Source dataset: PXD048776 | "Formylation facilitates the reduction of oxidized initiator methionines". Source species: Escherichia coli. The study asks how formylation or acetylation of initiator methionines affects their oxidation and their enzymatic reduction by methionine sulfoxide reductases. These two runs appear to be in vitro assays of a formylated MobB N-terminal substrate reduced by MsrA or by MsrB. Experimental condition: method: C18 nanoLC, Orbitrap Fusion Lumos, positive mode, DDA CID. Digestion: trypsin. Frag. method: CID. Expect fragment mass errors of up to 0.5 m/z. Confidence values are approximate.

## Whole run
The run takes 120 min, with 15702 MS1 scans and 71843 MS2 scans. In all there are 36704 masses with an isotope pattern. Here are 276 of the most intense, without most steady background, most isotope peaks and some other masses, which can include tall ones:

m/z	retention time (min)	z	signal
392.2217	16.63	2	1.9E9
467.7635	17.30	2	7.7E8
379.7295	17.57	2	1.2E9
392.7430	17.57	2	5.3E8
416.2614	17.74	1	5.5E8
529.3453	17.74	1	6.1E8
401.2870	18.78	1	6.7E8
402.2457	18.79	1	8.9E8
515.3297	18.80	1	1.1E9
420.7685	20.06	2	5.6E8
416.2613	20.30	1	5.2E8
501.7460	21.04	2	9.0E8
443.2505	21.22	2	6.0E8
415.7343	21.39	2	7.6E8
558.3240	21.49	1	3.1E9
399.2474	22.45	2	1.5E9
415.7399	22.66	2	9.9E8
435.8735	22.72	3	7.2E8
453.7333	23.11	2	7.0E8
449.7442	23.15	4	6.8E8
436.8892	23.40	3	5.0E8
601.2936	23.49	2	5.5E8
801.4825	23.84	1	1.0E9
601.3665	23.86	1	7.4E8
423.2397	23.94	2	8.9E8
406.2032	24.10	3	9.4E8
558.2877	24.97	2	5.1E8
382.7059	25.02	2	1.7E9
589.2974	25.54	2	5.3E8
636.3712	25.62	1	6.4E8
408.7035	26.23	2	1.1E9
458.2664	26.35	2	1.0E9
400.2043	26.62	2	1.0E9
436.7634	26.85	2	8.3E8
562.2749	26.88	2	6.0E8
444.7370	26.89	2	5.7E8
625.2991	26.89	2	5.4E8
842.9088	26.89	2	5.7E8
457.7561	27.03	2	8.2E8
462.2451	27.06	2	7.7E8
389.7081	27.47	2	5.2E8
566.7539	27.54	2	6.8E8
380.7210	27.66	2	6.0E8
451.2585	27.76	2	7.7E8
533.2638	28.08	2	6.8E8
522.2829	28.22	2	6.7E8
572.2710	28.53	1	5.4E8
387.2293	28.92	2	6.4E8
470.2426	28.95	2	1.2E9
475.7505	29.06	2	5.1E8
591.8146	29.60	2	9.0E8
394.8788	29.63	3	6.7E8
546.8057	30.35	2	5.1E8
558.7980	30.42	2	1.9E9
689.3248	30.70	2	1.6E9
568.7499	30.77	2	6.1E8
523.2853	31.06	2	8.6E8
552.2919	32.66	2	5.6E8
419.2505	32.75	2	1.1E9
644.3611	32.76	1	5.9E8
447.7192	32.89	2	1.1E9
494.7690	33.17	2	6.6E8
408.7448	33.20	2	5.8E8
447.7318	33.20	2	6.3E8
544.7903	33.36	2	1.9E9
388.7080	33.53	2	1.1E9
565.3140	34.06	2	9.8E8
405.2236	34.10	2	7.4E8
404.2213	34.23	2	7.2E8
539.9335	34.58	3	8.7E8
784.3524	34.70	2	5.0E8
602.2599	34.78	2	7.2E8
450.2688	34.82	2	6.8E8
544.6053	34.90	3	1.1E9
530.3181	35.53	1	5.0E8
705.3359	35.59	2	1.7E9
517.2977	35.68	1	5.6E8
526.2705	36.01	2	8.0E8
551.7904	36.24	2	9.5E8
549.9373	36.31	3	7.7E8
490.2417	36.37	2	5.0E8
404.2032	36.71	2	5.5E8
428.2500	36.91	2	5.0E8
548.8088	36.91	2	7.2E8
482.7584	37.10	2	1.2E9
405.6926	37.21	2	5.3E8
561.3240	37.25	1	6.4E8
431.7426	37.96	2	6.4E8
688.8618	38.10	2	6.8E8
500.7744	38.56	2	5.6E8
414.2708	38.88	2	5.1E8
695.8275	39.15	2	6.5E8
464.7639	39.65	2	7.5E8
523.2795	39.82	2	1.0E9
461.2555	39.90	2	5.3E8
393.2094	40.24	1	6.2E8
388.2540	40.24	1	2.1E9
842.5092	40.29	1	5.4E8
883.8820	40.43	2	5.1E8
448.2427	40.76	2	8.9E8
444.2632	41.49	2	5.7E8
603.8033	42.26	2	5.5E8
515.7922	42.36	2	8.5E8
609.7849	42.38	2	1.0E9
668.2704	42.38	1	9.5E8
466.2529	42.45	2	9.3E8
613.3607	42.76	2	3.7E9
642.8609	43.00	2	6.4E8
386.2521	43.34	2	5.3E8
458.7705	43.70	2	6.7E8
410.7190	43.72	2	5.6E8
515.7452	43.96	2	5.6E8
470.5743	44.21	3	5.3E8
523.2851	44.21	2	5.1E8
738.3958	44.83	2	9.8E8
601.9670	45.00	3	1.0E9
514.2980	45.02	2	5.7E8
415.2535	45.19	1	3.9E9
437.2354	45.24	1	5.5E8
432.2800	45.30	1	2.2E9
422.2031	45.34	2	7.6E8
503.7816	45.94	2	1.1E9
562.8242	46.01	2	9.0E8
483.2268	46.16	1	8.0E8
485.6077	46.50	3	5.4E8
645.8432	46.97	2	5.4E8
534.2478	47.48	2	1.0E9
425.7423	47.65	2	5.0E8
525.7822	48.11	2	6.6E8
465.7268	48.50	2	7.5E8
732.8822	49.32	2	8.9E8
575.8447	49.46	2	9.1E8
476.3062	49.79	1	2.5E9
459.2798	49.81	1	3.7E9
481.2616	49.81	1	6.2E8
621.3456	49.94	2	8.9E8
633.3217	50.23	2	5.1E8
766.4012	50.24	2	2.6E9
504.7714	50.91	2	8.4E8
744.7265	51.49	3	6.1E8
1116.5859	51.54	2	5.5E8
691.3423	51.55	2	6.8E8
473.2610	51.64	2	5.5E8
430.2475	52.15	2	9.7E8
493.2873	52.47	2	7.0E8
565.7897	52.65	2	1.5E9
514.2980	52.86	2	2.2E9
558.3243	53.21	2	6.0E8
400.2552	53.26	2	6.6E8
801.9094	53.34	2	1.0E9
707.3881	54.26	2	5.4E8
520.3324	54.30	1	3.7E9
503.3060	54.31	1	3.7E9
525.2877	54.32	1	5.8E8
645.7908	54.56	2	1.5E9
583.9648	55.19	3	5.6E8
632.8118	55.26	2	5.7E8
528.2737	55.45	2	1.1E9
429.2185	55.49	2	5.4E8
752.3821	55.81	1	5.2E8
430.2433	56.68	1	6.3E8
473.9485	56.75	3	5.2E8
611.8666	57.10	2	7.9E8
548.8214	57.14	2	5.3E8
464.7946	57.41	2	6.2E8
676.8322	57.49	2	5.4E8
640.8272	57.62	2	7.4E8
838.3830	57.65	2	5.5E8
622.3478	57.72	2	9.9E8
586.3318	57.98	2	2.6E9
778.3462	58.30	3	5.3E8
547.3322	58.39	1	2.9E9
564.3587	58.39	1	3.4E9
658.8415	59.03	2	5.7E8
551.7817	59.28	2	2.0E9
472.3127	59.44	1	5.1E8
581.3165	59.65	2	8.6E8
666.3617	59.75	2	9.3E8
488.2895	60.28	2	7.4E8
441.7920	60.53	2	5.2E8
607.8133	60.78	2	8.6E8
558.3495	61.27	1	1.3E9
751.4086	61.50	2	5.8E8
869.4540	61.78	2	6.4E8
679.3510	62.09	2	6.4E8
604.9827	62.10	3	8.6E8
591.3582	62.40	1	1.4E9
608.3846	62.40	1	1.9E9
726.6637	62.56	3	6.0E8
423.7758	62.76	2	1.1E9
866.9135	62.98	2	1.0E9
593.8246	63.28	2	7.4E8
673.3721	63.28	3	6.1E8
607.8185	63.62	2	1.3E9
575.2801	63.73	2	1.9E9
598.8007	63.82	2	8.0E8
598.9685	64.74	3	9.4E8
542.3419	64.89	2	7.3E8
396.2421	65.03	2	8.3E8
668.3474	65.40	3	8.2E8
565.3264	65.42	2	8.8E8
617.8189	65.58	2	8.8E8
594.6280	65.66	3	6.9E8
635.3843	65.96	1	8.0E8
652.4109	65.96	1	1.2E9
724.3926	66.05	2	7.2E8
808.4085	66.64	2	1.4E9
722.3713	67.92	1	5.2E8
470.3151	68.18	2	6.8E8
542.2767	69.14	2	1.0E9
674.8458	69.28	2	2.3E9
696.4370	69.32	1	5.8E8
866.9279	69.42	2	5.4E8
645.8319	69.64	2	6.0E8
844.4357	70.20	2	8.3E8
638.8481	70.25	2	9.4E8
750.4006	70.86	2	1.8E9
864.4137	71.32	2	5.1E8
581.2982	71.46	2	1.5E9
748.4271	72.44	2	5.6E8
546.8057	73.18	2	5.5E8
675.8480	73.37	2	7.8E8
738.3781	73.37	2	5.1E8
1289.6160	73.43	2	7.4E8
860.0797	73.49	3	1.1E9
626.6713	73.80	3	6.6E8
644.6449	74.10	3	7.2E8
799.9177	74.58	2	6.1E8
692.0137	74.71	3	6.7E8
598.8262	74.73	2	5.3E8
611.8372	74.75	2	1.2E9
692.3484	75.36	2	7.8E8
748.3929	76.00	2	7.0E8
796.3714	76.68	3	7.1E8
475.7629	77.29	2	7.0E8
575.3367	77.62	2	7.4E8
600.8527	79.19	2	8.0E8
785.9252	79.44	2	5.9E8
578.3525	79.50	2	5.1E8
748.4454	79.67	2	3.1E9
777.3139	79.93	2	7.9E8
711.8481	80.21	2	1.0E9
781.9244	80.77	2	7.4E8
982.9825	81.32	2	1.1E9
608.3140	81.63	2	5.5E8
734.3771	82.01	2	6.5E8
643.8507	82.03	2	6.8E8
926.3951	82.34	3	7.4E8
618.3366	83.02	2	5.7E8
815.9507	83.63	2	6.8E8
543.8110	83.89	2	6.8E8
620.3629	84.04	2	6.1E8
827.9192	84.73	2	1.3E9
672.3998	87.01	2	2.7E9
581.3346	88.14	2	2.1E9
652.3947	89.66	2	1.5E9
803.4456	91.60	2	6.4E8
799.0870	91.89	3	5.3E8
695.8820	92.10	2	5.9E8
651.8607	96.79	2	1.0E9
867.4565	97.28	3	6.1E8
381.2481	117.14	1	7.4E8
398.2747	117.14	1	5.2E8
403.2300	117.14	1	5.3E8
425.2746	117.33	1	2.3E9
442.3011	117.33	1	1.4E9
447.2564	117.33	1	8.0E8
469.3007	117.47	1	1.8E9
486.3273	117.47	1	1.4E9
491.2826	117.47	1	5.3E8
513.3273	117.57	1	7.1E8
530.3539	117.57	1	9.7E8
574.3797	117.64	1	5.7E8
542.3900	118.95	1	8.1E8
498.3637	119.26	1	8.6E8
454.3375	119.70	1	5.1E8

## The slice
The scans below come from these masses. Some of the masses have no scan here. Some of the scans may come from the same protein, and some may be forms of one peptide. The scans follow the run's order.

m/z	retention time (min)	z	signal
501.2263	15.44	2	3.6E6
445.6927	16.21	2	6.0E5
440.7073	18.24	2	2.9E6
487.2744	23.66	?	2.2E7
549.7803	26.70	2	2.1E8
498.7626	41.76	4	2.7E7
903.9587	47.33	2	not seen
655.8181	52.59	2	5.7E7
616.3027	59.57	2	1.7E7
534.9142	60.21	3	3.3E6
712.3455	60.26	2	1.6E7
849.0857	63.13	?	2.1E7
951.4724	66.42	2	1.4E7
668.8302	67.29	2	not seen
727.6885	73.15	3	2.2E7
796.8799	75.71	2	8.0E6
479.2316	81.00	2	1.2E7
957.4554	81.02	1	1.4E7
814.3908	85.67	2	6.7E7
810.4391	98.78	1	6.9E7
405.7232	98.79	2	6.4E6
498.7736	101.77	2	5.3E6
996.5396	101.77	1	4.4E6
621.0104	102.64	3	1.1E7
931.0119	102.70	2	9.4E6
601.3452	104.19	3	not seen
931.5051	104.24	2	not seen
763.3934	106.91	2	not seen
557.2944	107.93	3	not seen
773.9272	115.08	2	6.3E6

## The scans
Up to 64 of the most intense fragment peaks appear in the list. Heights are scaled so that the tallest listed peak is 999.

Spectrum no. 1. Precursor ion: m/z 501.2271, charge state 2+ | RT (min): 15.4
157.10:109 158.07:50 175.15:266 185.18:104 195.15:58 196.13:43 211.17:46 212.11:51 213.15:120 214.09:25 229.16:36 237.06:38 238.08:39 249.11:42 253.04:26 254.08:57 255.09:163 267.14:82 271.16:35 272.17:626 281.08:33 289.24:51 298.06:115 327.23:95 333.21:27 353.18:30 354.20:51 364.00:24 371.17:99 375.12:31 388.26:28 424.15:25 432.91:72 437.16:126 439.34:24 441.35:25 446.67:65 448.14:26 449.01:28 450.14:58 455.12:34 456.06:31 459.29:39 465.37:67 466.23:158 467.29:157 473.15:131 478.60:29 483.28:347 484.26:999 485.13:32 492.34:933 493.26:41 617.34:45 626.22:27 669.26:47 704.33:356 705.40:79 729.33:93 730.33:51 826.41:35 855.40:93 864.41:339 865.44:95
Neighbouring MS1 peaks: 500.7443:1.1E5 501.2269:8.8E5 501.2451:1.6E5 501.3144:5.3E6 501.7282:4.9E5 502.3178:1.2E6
Fragment assignments:
precursor-18(2+): 492.34
y7: 704.33
y8: 864.41
b2: 298.06
y8 M+1: 865.44
b8: 855.40
y7 M+1: 705.40
b6: 669.26
y6: 617.34
y3: 333.21
Sequence: HC[Carbamidomethyl]SANVGEK
Assignment confidence: firm
Competing matches: none in contention
From: Phosphoenolpyruvate carboxykinase (ATP) (pckA, P22259)

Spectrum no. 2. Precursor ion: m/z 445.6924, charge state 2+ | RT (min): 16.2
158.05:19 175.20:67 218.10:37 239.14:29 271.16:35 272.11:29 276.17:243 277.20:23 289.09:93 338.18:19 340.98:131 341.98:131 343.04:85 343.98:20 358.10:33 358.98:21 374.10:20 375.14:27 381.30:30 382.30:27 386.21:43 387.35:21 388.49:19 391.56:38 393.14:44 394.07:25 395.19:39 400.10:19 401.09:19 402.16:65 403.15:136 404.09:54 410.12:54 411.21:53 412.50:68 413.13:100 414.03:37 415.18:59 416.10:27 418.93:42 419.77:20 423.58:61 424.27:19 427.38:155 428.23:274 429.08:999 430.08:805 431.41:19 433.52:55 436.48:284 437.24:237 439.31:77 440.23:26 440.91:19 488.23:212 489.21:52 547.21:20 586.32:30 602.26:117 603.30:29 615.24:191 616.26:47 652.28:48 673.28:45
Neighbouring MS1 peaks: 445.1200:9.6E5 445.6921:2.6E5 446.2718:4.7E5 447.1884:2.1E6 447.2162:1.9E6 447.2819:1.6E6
Fragment assignments:
y2: 276.17
y4: 488.23
b6: 615.24
b4: 403.15
y5: 602.26
b3: 289.09
y1: 175.20
y4 M+1: 489.21
b6 M+1: 616.26
y6: 673.28
b4-17: 386.21
b2: 218.10
b3-18: 271.16
y5 M+1: 603.30
a4: 375.14
Sequence: C[Carbamidomethyl]GANPDTR
Assignment confidence: firm
Competing matches: none in contention
From: Phosphoenolpyruvate carboxykinase (ATP) (pckA, P22259)

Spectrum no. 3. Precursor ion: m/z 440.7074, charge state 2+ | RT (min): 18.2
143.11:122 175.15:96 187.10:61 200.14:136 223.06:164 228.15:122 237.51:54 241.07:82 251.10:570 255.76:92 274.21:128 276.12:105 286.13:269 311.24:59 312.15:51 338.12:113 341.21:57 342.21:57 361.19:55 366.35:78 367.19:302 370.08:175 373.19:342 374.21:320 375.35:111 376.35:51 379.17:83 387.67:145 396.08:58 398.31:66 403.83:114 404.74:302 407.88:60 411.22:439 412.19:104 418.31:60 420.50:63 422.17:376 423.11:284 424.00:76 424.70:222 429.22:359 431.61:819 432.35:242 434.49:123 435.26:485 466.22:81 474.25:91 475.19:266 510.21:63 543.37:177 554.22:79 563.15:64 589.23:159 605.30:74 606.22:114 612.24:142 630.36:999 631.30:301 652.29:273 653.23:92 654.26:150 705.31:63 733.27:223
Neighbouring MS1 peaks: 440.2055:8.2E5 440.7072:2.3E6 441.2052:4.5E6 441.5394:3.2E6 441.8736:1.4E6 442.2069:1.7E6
Fragment assignments:
y6: 630.36
precursor-18(2+): 431.61
b2: 251.10
b4: 435.26
y6 M+1: 631.30
y5: 543.37
a2: 223.06
b3: 338.12
y2: 276.12
b6: 605.30
Sequence: SM[Dioxidation]SPAVEK
Assignment confidence: good
Competing matches: none in contention
From: Ribosome-recycling factor (frr, P0A807)

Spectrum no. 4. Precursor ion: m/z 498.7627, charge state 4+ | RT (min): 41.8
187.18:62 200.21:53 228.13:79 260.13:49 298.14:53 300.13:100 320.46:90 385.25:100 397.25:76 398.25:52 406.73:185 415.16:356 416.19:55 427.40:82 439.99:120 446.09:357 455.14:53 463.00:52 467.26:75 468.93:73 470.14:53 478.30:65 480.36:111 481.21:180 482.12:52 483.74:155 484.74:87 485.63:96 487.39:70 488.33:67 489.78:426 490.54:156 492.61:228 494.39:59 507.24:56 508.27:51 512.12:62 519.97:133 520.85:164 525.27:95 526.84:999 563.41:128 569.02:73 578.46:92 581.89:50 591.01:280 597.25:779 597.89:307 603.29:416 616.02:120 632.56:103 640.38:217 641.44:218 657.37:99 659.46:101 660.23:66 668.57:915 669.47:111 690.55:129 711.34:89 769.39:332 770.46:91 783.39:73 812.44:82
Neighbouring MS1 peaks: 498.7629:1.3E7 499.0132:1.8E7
Fragment assignments:
y11(2+): 668.57
y15(3+): 603.29
y11(3+): 446.09
b4: 415.16
b11(2+): 591.01
b12(2+): 641.44
y6(2+): 406.73
y8(2+): 519.97
y9(2+): 563.41
b12-18(2+): 632.56
b3: 300.13
b6: 657.37
y4: 525.27
b15(3+): 578.46
y5: 711.34
y6: 812.44
b5-17: 512.12
b4 M+1: 416.19
y2: 260.13
Sequence: GKNDNKPLSPETWQHLK
Assignment confidence: firm
Competing matches: none in contention
From: Phosphoenolpyruvate carboxykinase (ATP) (pckA, P22259)

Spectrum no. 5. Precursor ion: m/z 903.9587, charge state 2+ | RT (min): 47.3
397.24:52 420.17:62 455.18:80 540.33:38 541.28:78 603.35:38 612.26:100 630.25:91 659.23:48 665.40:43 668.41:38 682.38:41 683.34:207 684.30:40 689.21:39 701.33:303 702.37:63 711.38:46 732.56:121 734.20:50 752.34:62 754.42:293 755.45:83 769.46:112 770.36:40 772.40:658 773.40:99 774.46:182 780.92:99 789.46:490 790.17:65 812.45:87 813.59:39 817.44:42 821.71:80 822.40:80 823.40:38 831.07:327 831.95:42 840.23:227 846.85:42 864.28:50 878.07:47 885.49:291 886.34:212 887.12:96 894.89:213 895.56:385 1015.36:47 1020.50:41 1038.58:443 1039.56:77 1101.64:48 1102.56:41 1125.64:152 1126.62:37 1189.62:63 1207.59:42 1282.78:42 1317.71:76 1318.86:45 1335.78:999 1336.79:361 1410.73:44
Compared with scan 4, this peptide measures about 185.12 Da lighter. Shared peaks include that scan's y5, y6 and y11(2+).
Fragment assignments:
y11: 1335.78
y13(2+): 789.46
y8: 1038.58
y11 M+1: 1336.79
b14(2+): 831.07
precursor-18(2+): 894.89
b13(2+): 774.46
y9: 1125.64
y12(2+): 732.56
b7: 769.46
y6: 812.45
b4-17: 455.18
a5: 541.28
y8 M+1: 1039.56
y11-18: 1317.71
b7-17: 752.34
y3: 397.24
y5: 711.38
y11-18 M+1: 1318.86
b12: 1410.73
b6-17: 665.40
b11: 1282.78
y8-18: 1020.50
b6: 682.38
b7 M+1: 770.36
y6 M+1: 813.59
y11(2+): 668.41
y9 M+1: 1126.62
Sequence: NDNKPLSPETWQHLK
Assignment confidence: firm
Competing matches: none in contention
From: Phosphoenolpyruvate carboxykinase (ATP) (pckA, P22259)

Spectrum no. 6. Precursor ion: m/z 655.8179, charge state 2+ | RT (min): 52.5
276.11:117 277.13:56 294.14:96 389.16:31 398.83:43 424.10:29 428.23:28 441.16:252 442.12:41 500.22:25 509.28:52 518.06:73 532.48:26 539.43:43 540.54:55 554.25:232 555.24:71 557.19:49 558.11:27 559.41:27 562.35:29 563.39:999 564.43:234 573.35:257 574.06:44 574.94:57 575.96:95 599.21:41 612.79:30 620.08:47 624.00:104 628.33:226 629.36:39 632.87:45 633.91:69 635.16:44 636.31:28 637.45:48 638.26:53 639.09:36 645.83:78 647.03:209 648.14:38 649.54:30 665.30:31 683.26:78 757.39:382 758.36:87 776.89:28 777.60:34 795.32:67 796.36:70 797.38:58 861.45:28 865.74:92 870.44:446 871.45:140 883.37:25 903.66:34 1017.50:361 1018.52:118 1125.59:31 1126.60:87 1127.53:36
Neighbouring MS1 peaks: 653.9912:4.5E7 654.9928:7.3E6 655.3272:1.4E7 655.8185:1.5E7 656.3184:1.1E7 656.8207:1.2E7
Fragment assignments:
b8: 870.44
b7: 757.39
b9: 1017.50
b10(2+): 573.35
y3: 441.16
y4: 554.25
b6: 628.33
precursor-18(2+): 647.03
b8 M+1: 871.45
b9 M+1: 1018.52
y2-18: 276.11
y2: 294.14
y9: 1126.60
b7 M+1: 758.36
y5: 683.26
y4 M+1: 555.24
b5: 557.19
y3 M+1: 442.12
b6 M+1: 629.36
y5-18: 665.30
y3-17: 424.10
b4: 428.23
y7: 883.37
Sequence: LADKEAELM[Oxidation]QF
Assignment confidence: firm
Competing matches: none in contention
From: Ribosome-recycling factor (frr, P0A807)

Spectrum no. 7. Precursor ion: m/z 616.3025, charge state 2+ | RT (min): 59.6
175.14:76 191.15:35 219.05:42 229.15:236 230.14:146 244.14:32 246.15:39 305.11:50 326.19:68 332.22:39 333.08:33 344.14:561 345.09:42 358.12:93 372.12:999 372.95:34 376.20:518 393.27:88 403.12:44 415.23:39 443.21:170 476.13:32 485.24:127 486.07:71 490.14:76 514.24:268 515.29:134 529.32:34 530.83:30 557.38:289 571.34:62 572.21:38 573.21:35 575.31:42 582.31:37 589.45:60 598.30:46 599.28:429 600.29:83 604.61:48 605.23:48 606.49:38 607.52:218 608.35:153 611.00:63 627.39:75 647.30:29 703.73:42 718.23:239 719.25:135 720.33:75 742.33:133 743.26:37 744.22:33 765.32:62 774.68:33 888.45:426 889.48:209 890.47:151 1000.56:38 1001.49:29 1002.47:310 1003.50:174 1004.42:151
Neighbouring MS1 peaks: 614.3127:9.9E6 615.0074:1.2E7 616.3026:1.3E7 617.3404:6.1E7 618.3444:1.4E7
Fragment assignments:
y3: 344.14
b9: 888.45
b10: 1002.47
y5: 514.24
b7: 718.23
precursor-18(2+): 607.52
b9 M+1: 889.48
b10 M+1: 1003.50
y2: 230.14
b7 M+1: 719.25
y7: 742.33
b5: 490.14
y6: 627.39
y3-18: 326.19
b6: 605.23
b4: 403.12
b3: 332.22
y7 M+1: 743.26
Sequence: AIM[Oxidation]ASDLGLNPN
Assignment confidence: firm
Competing matches: none in contention
From: Ribosome-recycling factor (frr, P0A807)

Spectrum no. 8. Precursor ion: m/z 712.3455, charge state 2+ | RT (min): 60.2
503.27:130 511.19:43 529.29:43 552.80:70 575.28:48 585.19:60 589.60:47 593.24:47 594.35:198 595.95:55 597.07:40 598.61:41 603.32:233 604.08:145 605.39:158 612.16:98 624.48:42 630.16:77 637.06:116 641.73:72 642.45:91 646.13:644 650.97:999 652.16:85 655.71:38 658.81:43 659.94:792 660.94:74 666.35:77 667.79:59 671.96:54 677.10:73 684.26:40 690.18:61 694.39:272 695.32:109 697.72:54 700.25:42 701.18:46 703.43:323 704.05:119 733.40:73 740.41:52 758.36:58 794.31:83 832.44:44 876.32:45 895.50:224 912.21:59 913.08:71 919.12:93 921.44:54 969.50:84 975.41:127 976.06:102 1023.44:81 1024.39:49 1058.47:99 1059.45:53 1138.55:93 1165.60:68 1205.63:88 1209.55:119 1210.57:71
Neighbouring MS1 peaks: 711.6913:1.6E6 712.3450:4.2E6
Fragment assignments:
b11-18(2+): 650.97
b11(2+): 659.94
precursor-18(2+): 703.43
b10(2+): 603.32
y7: 895.50
y10(2+): 605.39
y4: 503.27
y10: 1209.55
b9: 1058.47
y9: 1138.55
b10: 1205.63
y6: 794.31
y8: 1023.44
y5: 666.35
y10 M+1: 1210.57
b7: 758.36
b8: 921.44
b9 M+1: 1059.45
b7-18: 740.41
y8 M+1: 1024.39
b5-18: 511.19
b5: 529.29
Sequence: LTADQTQYHFLS
Assignment confidence: firm
Competing matches: none in contention
From: Phosphoenolpyruvate carboxykinase (ATP) (pckA, P22259)

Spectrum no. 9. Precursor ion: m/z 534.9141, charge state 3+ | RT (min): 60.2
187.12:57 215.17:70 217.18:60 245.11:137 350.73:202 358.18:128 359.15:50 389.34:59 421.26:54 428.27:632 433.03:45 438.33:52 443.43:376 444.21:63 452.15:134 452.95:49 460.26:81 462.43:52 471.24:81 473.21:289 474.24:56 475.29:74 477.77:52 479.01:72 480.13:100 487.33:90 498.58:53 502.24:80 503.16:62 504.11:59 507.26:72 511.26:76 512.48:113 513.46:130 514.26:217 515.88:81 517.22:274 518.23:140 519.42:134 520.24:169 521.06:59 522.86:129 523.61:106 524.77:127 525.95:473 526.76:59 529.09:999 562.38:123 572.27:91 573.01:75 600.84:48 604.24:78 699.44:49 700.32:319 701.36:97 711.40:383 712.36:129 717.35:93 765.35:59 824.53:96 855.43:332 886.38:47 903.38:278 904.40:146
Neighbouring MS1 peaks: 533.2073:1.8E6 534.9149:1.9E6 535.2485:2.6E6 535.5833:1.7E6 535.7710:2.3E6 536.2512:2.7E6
Fragment assignments:
precursor-18(3+): 529.09
b8-18(2+) or y7(2+): 443.43
y6: 700.32
b8: 903.38
y5-17: 520.24
b8 M+1: 904.40
b8(2+): 452.15
y9(2+): 522.86
b9-18(2+): 524.77
b10(2+): 562.38
y4: 480.13
y6 M+1: 701.36
b7: 717.35
b4: 502.24
b3: 389.34
y5-17 M+1: 521.06
b7-18: 699.44
y7: 886.38
Sequence: M[Oxidation]QLIGGTWYGGEM[Oxidation]K
Assignment confidence: good
Competing matches: none in contention
From: Phosphoenolpyruvate carboxykinase (ATP) (pckA, P22259)

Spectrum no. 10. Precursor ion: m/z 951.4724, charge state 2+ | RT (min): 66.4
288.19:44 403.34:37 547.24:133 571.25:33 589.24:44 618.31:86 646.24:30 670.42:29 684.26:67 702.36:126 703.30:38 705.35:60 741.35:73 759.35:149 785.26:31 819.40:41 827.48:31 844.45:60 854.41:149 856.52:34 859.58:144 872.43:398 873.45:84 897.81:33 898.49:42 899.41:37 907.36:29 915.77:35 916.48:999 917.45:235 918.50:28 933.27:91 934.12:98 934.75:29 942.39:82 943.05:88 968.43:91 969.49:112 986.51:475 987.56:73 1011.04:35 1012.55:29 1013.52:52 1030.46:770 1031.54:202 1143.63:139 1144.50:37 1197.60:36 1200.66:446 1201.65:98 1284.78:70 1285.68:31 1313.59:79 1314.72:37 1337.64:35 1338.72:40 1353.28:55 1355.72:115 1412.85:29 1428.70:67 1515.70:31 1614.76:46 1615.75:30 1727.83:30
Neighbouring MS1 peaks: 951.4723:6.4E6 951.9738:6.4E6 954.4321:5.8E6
Fragment assignments:
y9: 916.48
y10: 1030.46
b10: 986.51
y12: 1200.66
b9: 872.43
y9 M+1: 917.45
y10 M+1: 1031.54
b8: 759.35
b9-18: 854.41
y17(2+): 859.58
y11: 1143.63
y5: 547.24
b7: 702.36
b14: 1355.72
b10-17: 969.49
y12 M+1: 1201.65
b10-18: 968.43
y6: 618.31
b9 M+1: 873.45
precursor-18(2+): 942.39
y13: 1313.59
b8-18: 741.35
b10 M+1: 987.56
b7-18: 684.26
y14: 1428.70
y7: 705.35
a9: 844.45
y10-17: 1013.52
b17: 1614.76
b6: 589.24
y9-18: 898.49
y8: 819.40
b14-17: 1338.72
b7 M+1: 703.30
y11 M+1: 1144.50
y13 M+1: 1314.72
y3: 403.34
b12: 1197.60
b14-18: 1337.64
b6-18: 571.25
y15: 1515.70
b18: 1727.83
b17 M+1: 1615.75
y10-18: 1012.55
Sequence: AIMASDLGLNPNSAGSDIR
Assignment confidence: firm
Competing matches: none in contention
From: Ribosome-recycling factor (frr, P0A807)

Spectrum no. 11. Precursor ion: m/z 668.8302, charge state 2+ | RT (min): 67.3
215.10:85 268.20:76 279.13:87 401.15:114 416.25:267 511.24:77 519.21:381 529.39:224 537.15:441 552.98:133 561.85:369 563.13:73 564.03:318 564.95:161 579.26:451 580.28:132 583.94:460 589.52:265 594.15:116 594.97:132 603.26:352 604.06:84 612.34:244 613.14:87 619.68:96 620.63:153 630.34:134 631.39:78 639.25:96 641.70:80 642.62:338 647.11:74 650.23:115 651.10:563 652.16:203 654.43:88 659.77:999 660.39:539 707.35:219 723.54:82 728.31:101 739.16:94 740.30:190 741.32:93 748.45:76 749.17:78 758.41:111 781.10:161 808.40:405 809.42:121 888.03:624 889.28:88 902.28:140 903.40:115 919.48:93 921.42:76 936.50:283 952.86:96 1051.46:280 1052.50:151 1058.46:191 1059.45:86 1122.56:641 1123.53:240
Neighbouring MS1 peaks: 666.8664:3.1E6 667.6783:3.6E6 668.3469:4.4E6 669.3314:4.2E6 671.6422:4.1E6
Compared with scan 8, this peptide measures about 87.03 Da lighter. The peaks in common include scan 8's b5, b7, b8 and b9. Moved by the same mass: that scan's y4 to 416.25 (y3 here), y5 to 579.26 (y4 here), y6 to 707.35 (y5 here), y7 to 808.40 (y6 here), y8 to 936.50 (y7 here).
Fragment assignments:
precursor-18(2+): 659.77
y9: 1122.56
y4: 579.26
y6: 808.40
y9(2+): 561.85
b10(2+) or y10-18(2+): 603.26
y7: 936.50
y8: 1051.46
y3: 416.25
b6-18 or y10(2+): 612.34
y9 M+1: 1123.53
b5: 529.39
y5: 707.35
b9: 1058.46
b7-18: 740.30
y8 M+1: 1052.50
b6: 630.34
y4 M+1: 580.28
y6 M+1: 809.42
b4: 401.15
b7: 758.41
y7-17: 919.48
y2: 279.13
b9 M+1: 1059.45
b2: 215.10
b5-18: 511.24
b3-18: 268.20
b8: 921.42
Sequence: LTADQTQYHFL
Assignment confidence: firm
Competing matches: none in contention
From: Phosphoenolpyruvate carboxykinase (ATP) (pckA, P22259)

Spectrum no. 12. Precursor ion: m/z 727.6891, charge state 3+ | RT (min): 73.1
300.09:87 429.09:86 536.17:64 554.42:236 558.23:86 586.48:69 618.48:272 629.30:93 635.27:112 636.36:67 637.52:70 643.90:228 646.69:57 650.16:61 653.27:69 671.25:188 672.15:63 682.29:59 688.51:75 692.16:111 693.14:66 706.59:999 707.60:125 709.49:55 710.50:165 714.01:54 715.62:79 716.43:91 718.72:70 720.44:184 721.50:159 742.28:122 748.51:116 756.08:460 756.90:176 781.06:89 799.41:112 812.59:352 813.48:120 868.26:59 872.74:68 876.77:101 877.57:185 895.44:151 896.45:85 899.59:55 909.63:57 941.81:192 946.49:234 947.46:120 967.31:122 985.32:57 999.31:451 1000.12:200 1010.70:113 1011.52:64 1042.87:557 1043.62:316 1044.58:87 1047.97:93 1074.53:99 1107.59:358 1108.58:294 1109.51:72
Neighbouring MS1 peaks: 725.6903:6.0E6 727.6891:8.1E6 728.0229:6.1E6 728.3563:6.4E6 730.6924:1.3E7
Fragment assignments:
y19(2+): 1042.87
y14(2+): 756.08
y18(2+): 999.31
y10: 1107.59
y15(2+): 812.59
y10 M+1: 1108.58
y11(2+): 618.48
y10(2+): 554.42
b9: 946.49
b12(2+): 643.90
y17(2+): 941.81
b6: 671.25
y13(2+): 720.44
y8: 895.44
b7: 742.28
b9 M+1: 947.46
y7: 748.51
y6: 635.27
b8: 799.41
y12(2+): 692.16
b10: 1074.53
b3: 300.09
b5: 558.23
b4: 429.09
y8 M+1: 896.45
b6-18: 653.27
b11(2+): 586.48
y5: 536.17
b6 M+1: 672.15
Sequence: PSDEELAGFKPDFIVM[Oxidation]NGAK
Assignment confidence: firm
Competing matches: none in contention
From: Phosphoenolpyruvate carboxykinase (ATP) (pckA, P22259)

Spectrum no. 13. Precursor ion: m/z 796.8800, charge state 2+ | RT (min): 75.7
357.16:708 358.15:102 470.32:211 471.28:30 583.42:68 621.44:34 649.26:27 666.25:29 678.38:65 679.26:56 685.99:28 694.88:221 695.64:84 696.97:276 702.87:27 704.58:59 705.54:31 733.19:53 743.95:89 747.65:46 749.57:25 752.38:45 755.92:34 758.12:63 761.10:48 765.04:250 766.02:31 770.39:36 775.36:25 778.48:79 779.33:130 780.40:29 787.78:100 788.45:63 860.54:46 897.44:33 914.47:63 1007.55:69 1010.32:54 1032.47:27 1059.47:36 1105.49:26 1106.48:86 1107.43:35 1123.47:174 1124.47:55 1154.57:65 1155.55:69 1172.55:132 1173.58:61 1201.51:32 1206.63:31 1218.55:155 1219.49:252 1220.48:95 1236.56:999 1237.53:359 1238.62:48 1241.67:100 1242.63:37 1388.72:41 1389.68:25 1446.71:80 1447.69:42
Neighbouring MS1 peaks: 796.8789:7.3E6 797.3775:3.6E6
Fragment assignments:
b10: 1236.56
y3: 357.16
b10 M+1: 1237.53
b10-17: 1219.49
y11(2+): 694.88
y4: 470.32
b9: 1123.47
b10-18: 1218.55
y3 M+1: 358.15
y10: 1241.67
precursor-18(2+): 787.78
b10-17 M+1: 1220.48
b9-17: 1106.48
b12: 1446.71
y5: 583.42
y9: 1154.57
b9 M+1: 1124.47
b8: 1010.32
b6: 733.19
y7: 860.54
b12 M+1: 1447.69
y11: 1388.72
y10 M+1: 1242.63
b9-17 M+1: 1107.43
y10(2+): 621.44
y4 M+1: 471.28
b9-18: 1105.49
y11 M+1: 1389.68
Sequence: GM[Oxidation]FSM[Dioxidation]MNYLLPLK
Assignment confidence: tentative
Competing matches: GM[Oxidation]FSMM[Dioxidation]NYLLPLK, tentative
From: Phosphoenolpyruvate carboxykinase (ATP) (pckA, P22259)

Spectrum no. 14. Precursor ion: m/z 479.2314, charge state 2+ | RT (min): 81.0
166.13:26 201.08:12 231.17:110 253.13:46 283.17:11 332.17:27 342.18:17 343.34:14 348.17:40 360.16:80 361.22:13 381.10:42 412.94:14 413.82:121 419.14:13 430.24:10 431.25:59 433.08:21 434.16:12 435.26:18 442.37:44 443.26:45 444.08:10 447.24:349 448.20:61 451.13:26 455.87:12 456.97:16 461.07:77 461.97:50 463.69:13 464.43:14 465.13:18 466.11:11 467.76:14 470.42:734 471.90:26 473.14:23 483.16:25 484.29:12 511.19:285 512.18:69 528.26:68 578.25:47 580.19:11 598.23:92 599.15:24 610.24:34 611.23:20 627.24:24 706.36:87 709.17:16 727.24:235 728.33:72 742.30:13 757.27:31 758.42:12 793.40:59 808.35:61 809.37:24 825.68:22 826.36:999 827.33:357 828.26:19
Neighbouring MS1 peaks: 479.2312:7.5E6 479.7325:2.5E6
Fragment assignments:
b7: 826.36
precursor-18(2+): 470.42
b7 M+1: 827.33
y4: 447.24
b4: 511.19
b6: 727.24
y2: 231.17
b5: 598.23
y3: 360.16
b6 M+1: 728.33
b4 M+1: 512.18
b7-18: 808.35
y4 M+1: 448.20
b3: 348.17
y5: 610.24
y6: 757.27
a4: 483.16
b5 M+1: 599.15
b7-18 M+1: 809.37
y3 M+1: 361.22
y6 M+1: 758.42
Sequence: AEFYSEVL
Assignment confidence: firm
Competing matches: none in contention
From: Large ribosomal subunit protein bL25 (rplY, P68919)

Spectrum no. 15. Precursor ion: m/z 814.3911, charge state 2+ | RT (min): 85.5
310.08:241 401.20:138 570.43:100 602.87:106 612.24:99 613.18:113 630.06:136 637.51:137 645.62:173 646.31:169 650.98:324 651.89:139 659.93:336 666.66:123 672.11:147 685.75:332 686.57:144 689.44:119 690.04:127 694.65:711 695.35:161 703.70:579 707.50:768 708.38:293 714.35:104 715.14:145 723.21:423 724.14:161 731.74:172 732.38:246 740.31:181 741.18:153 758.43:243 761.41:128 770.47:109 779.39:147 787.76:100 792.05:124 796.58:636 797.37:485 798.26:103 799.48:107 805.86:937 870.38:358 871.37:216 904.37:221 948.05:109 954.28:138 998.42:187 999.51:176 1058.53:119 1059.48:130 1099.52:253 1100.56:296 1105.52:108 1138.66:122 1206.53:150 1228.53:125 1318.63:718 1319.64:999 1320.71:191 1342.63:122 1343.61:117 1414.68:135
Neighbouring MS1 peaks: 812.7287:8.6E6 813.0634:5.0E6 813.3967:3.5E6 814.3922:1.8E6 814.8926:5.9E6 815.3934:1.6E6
Against scan 8, this peptide measures about 204.09 Da heavier. Shared peaks include scan 8's b7, b9 and b11(2+). Shifted by that mass: scan 8's y5 to 870.38 (y7 here), y6 to 998.42 (y8 here), y7 to 1099.52 (y9 here), y9 to 1342.63 (y11 here).
Fragment assignments:
precursor-18(2+): 805.86
y12(2+) or y6: 707.50
b11: 1318.63
y7: 870.38
b11(2+): 659.93
y9: 1099.52
b7: 758.43
y3: 310.08
b8-17: 904.37
y7 M+1: 871.37
y8: 998.42
b7-18: 740.31
b4: 401.20
y11: 1342.63
b9: 1058.53
y11 M+1: 1343.61
b6-17: 613.18
y5: 570.43
b6-18: 612.24
Sequence: LTADQTQYHFLSGF
Assignment confidence: firm
Competing matches: none in contention
From: Phosphoenolpyruvate carboxykinase (ATP) (pckA, P22259)

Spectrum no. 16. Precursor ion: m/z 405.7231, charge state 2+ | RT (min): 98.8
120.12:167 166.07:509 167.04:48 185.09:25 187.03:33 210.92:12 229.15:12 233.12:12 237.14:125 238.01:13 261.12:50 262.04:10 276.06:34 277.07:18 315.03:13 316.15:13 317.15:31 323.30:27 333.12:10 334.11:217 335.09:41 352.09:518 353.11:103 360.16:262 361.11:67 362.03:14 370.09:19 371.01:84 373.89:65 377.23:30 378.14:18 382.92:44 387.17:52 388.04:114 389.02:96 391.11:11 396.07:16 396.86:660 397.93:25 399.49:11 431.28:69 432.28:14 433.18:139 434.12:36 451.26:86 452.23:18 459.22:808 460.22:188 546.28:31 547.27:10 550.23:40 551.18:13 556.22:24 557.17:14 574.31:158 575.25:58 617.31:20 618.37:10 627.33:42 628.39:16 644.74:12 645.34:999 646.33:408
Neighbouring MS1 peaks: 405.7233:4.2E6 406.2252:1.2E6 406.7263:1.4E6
Fragment assignments:
b6: 645.34
b4: 459.22
precursor-18(2+): 396.86
y3: 352.09
y1: 166.07
b6 M+1: 646.33
b3: 360.16
y3-18: 334.11
b4 M+1: 460.22
imm(F): 120.12
b5: 574.31
y4-18: 433.18
y2: 237.14
y3 M+1: 353.11
y4: 451.26
a4: 431.28
b3 M+1: 361.11
b5 M+1: 575.25
b2: 261.12
b6-18: 627.33
y5: 550.23
y4-18 M+1: 434.12
a5: 546.28
b5-18: 556.22
a6: 617.31
y4 M+1: 452.23
b6-18 M+1: 628.39
y5 M+1: 551.18
Sequence: LFVVDAF
Assignment confidence: firm
Competing matches: none in contention
From: Phosphoenolpyruvate carboxykinase (ATP) (pckA, P22259)

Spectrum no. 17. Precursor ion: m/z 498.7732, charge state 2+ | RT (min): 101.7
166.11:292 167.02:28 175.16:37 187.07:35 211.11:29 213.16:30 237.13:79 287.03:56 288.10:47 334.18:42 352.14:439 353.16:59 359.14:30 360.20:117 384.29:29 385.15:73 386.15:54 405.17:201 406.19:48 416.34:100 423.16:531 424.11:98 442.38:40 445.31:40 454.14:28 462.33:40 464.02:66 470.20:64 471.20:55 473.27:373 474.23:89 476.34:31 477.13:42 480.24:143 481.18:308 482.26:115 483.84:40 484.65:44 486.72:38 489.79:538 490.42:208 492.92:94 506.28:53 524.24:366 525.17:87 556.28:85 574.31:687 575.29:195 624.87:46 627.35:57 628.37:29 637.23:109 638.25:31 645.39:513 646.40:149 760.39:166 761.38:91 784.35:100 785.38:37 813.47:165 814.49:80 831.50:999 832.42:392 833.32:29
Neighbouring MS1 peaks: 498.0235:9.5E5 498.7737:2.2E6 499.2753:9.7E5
Fragment assignments:
b8: 831.50
b5: 574.31
precursor-18(2+): 489.79
y4: 423.16
b6: 645.39
y3: 352.14
b8 M+1: 832.42
b4: 473.27
y5: 524.24
y1: 166.11
y4-18: 405.17
b5 M+1: 575.29
b7: 760.39
b8-18: 813.47
b6 M+1: 646.40
b3: 360.20
y6: 637.23
y7: 784.35
y4 M+1: 424.11
b7 M+1: 761.38
b4 M+1: 474.23
y5 M+1: 525.17
b5-18: 556.28
b8-18 M+1: 814.49
y2: 237.13
y3 M+1: 353.16
b6-18: 627.35
y5-18: 506.28
y4-18 M+1: 406.19
y3-18: 334.18
a4: 445.31
y7 M+1: 785.38
y6 M+1: 638.25
b2: 213.16
b6-18 M+1: 628.37
Sequence: VIFLTADAF
Assignment confidence: firm
Competing matches: none in contention
From: Phosphoenolpyruvate carboxykinase (ATP) (pckA, P22259)

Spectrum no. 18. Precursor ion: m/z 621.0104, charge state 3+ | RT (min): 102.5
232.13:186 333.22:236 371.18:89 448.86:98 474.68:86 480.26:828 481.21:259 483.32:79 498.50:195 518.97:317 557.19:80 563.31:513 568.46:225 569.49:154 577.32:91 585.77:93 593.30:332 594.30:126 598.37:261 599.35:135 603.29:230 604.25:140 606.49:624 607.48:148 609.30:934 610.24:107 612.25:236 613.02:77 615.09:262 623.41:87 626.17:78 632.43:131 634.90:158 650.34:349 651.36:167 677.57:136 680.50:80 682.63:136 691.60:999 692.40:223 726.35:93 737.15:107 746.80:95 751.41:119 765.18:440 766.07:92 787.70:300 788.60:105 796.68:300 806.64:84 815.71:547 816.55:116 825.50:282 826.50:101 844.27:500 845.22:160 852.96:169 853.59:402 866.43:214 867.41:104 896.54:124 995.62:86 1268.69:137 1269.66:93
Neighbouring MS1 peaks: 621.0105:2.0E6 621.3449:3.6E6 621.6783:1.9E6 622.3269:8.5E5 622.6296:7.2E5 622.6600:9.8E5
Fragment assignments:
b15(2+): 691.60
y4: 480.26
b13(2+): 606.49
b17(2+): 815.71
b18(2+): 844.27
b16(2+): 765.18
y6: 650.34
y5: 593.30
y10(2+): 518.97
y16(2+): 796.68
b9: 825.50
precursor-18(3+): 615.09
b6: 598.37
y4 M+1: 481.21
y3: 333.22
y11(2+): 568.46
y8: 866.43
b11(2+): 498.50
y2: 232.13
y17(2+): 852.96
y6 M+1: 651.36
b14(2+): 634.90
b14: 1268.69
b15-18(2+): 682.63
b6 M+1: 599.35
y13(2+) or y6-18: 632.43
y5 M+1: 594.30
b10: 896.54
y7: 751.41
y8 M+1: 867.41
b9 M+1: 826.50
b10(2+): 448.86
b14 M+1: 1269.66
b8: 726.35
b4: 371.18
b11: 995.62
b17-18(2+): 806.64
y9(2+): 483.32
Sequence: GVLTNLGAVAVDTGIFTGR
Assignment confidence: firm
Competing matches: none in contention
From: Phosphoenolpyruvate carboxykinase (ATP) (pckA, P22259)

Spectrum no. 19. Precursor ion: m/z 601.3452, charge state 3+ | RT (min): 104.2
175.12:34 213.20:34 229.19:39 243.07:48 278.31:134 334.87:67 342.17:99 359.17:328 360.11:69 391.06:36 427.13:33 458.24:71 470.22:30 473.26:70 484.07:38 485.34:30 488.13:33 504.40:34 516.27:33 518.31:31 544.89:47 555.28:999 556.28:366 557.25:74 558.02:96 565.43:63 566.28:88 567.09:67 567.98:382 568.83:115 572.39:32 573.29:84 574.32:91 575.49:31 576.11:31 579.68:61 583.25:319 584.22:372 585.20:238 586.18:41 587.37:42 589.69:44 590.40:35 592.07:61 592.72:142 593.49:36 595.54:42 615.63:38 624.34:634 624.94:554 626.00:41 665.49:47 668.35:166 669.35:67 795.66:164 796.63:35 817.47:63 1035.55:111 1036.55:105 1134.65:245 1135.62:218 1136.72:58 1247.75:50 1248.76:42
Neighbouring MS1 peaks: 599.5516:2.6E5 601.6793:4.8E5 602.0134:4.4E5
Against scan 17, the neutral mass is about 805.48 Da heavier. Shared peaks include that scan's b2, b4 and b5.
Fragment assignments:
y5: 555.28
b12(2+): 624.34
b11(2+): 567.98
y5 M+1: 556.28
b11: 1134.65
b11 M+1: 1135.62
y6: 668.35
y15(2+): 795.66
y5(2+): 278.31
b10: 1035.55
b3-18: 342.17
b5: 574.32
y4: 458.24
b4: 473.26
y6 M+1: 669.35
y6(2+): 334.87
b12: 1247.75
y13(2+): 665.49
b12 M+1: 1248.76
y1: 175.12
b2: 213.20
b5 M+1: 575.49
b10(2+): 518.31
Sequence: VIFLTADAFGVLPPVSR
Assignment confidence: firm
Competing matches: none in contention
From: Phosphoenolpyruvate carboxykinase (ATP) (pckA, P22259)

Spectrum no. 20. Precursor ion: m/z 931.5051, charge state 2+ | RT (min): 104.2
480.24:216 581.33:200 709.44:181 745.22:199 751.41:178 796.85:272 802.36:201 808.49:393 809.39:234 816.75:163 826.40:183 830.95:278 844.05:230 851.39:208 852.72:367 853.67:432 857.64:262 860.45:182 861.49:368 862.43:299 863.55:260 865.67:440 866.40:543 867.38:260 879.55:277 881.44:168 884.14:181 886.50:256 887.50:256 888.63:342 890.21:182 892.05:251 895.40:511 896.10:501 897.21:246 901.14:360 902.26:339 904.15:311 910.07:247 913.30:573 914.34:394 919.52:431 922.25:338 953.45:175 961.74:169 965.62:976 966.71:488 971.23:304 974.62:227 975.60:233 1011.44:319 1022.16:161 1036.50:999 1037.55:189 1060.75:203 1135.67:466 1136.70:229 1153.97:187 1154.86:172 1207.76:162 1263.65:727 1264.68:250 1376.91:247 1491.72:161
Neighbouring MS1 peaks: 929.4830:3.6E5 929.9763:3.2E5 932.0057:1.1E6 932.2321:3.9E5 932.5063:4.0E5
Against scan 18, the neutral mass is about 0.99 Da heavier. The peaks in common include scan 18's y4, y7, y8 and y16(2+).
Fragment assignments:
y10: 1036.50
y9: 965.62
y13: 1263.65
y8: 866.40
y9 M+1: 966.71
y11: 1135.67
y17(2+): 853.67
b9-18: 808.49
precursor-18(2+): 922.25
b10-18: 879.55
y16(2+): 796.85
y8 M+1: 867.38
y13 M+1: 1264.68
y11 M+1: 1136.70
y4: 480.24
b6-18: 581.33
y10 M+1: 1037.55
b9: 826.40
b8-18: 709.44
y7: 751.41
y15: 1491.72
Sequence: GVLTN[Deamidated]LGAVAVDTGIFTGR
Assignment confidence: good
Competing matches: none in contention
From: Phosphoenolpyruvate carboxykinase (ATP) (pckA, P22259)

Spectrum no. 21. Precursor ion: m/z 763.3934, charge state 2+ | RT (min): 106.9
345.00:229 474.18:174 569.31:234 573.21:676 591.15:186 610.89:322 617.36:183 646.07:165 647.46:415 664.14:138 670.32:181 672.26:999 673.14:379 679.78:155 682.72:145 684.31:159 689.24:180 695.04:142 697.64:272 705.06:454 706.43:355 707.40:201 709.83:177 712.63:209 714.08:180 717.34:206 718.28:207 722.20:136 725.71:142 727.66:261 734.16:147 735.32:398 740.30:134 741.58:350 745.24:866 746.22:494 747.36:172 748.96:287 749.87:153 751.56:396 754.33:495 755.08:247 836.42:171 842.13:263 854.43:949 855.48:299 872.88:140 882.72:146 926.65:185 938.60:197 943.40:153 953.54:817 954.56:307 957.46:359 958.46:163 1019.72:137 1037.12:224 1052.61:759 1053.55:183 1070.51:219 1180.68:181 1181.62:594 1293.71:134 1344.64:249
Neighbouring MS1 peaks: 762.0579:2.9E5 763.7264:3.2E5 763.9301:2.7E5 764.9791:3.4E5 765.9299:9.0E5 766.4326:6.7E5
Fragment assignments:
y5: 672.26
b9: 854.43
b10: 953.54
b11: 1052.61
y4: 573.21
b12: 1181.62
precursor-18(2+): 754.33
y5 M+1: 673.14
y8: 957.46
b10 M+1: 954.56
b9 M+1: 855.48
b13: 1344.64
b6: 569.31
y2: 345.00
y9: 1070.51
b11 M+1: 1053.55
y3: 474.18
b9-18: 836.42
y8 M+1: 958.46
b7: 684.31
Sequence: ASPSLLDGIVVEYY
Assignment confidence: firm
Competing matches: none in contention
From: Ribosome-recycling factor (frr, P0A807)

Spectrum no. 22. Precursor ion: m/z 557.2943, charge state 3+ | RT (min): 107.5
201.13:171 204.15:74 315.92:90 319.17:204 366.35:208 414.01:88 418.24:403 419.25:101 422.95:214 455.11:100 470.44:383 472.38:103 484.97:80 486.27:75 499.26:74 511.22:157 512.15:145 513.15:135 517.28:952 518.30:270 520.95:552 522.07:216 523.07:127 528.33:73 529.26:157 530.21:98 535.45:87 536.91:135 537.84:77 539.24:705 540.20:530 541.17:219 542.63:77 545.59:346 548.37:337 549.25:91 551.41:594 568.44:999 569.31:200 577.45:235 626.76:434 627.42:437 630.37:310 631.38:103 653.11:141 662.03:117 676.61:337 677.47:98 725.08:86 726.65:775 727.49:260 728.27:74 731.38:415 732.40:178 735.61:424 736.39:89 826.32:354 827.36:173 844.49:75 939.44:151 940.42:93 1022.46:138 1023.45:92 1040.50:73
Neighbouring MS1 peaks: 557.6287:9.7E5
Fragment assignments:
b10-18(2+): 568.44
y5: 517.28
precursor-18(3+): 551.41
b9(2+): 520.95
b11(2+): 626.76
y13(2+): 735.61
y7: 731.38
y4: 418.24
b8(2+): 470.44
b7: 826.32
b12(2+): 676.61
y6: 630.37
y5 M+1: 518.30
b10(2+): 577.45
y8(2+): 422.95
y7(2+): 366.35
y3: 319.17
y7 M+1: 732.40
b7 M+1: 827.36
b2: 201.13
b4: 511.22
b8: 939.44
b9-18: 1022.46
y10(2+): 536.91
y12(2+): 662.03
y6 M+1: 631.38
y9(2+): 472.38
y4 M+1: 419.25
b8 M+1: 940.42
b9-18 M+1: 1023.45
y6(2+): 315.92
b7(2+) or y8-18(2+): 414.01
b13-18(2+): 725.08
y8: 844.49
y2: 204.15
y5-18: 499.26
b9: 1040.50
Sequence: AEFYSEVLTIVVDGK
Assignment confidence: firm
Competing matches: none in contention
From: Large ribosomal subunit protein bL25 (rplY, P68919)

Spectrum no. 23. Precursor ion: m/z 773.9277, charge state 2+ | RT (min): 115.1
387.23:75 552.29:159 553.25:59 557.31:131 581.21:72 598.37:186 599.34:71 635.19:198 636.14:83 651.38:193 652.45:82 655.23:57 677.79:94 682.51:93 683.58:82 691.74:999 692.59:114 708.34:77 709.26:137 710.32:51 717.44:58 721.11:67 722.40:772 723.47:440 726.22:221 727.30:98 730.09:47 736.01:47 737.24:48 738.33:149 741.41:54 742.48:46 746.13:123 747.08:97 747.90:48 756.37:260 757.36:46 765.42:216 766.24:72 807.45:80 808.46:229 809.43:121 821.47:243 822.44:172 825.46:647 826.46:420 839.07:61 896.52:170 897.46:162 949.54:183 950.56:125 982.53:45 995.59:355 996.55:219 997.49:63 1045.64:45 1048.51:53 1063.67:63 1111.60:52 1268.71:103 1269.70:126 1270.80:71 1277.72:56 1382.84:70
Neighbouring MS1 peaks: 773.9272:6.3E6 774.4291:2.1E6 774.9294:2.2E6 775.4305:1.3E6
Relative to scan 18, this peptide measures about 314.17 Da lighter. The peaks in common include that scan's b6, b9, b10, b11 and b14. Moved by the same mass: scan 18's y8 to 552.29 (y5 here).
Fragment assignments:
y7: 722.40
b9: 825.46
y7 M+1: 723.47
b9 M+1: 826.46
b11: 995.59
y8: 821.47
b9-17: 808.46
b11 M+1: 996.55
y6: 651.38
b6: 598.37
y10: 949.54
b10: 896.52
y5: 552.29
y10 M+1: 950.56
b9-17 M+1: 809.43
b14: 1268.71
y6 M+1: 652.45
b9-18: 807.45
b8-18: 708.34
b6-17: 581.21
b6 M+1: 599.34
y5 M+1: 553.25
y13: 1277.72
Sequence: GVLTNLGAVAVDTGIF
Assignment confidence: firm
Competing matches: none in contention
From: Phosphoenolpyruvate carboxykinase (ATP) (pckA, P22259)

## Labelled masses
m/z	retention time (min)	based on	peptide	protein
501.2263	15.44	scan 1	HC[Carbamidomethyl]SANVGEK	pckA
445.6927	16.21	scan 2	C[Carbamidomethyl]GANPDTR	pckA
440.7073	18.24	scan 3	SM[Dioxidation]SPAVEK	frr
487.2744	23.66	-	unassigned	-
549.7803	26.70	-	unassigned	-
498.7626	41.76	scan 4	GKNDNKPLSPETWQHLK	pckA
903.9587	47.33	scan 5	NDNKPLSPETWQHLK	pckA
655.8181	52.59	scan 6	LADKEAELM[Oxidation]QF	frr
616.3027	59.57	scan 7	AIM[Oxidation]ASDLGLNPN	frr
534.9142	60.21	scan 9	M[Oxidation]QLIGGTWYGGEM[Oxidation]K	pckA
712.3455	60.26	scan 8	LTADQTQYHFLS	pckA
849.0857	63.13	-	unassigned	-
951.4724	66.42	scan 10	AIMASDLGLNPNSAGSDIR	frr
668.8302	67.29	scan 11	LTADQTQYHFL	pckA
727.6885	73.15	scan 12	PSDEELAGFKPDFIVM[Oxidation]NGAK	pckA
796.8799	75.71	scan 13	GM[Oxidation]FSM[Dioxidation]MNYLLPLK (site uncertain)	pckA
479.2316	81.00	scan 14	AEFYSEVL	rplY
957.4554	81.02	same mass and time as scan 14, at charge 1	AEFYSEVL	rplY
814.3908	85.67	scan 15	LTADQTQYHFLSGF	pckA
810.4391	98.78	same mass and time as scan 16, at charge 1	LFVVDAF	pckA
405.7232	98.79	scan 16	LFVVDAF	pckA
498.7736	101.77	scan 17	VIFLTADAF	pckA
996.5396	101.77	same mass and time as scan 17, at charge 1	VIFLTADAF	pckA
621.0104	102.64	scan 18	GVLTNLGAVAVDTGIFTGR	pckA
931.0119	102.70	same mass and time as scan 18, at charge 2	GVLTNLGAVAVDTGIFTGR	pckA
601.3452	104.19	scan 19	VIFLTADAFGVLPPVSR	pckA
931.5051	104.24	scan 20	GVLTN[Deamidated]LGAVAVDTGIFTGR	pckA
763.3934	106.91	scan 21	ASPSLLDGIVVEYY	frr
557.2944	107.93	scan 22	AEFYSEVLTIVVDGK	rplY
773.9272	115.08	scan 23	GVLTNLGAVAVDTGIF	pckA

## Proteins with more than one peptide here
- Scans 1, 2, 4, 5, 8, 9, 11, 12, 13, 15, 16, 17, 18, 19, 20 and 23: 15 peptides of Phosphoenolpyruvate carboxykinase (ATP) (pckA, P22259). These scans cover residues 47-65, 90-106, 118-132, 155-174, 199-212, 214-226, 232-240 and 357-387 of its 540 residues.
- Scans 3, 6, 7, 10 and 21: 5 peptides of Ribosome-recycling factor (frr, P0A807). These scans cover residues 32-45, 73-99 and 175-185 of its 185 residues.
- Scans 14 and 22: 2 peptides of Large ribosomal subunit protein bL25 (rplY, P68919). These scans cover residues 54-68 of its 94 residues.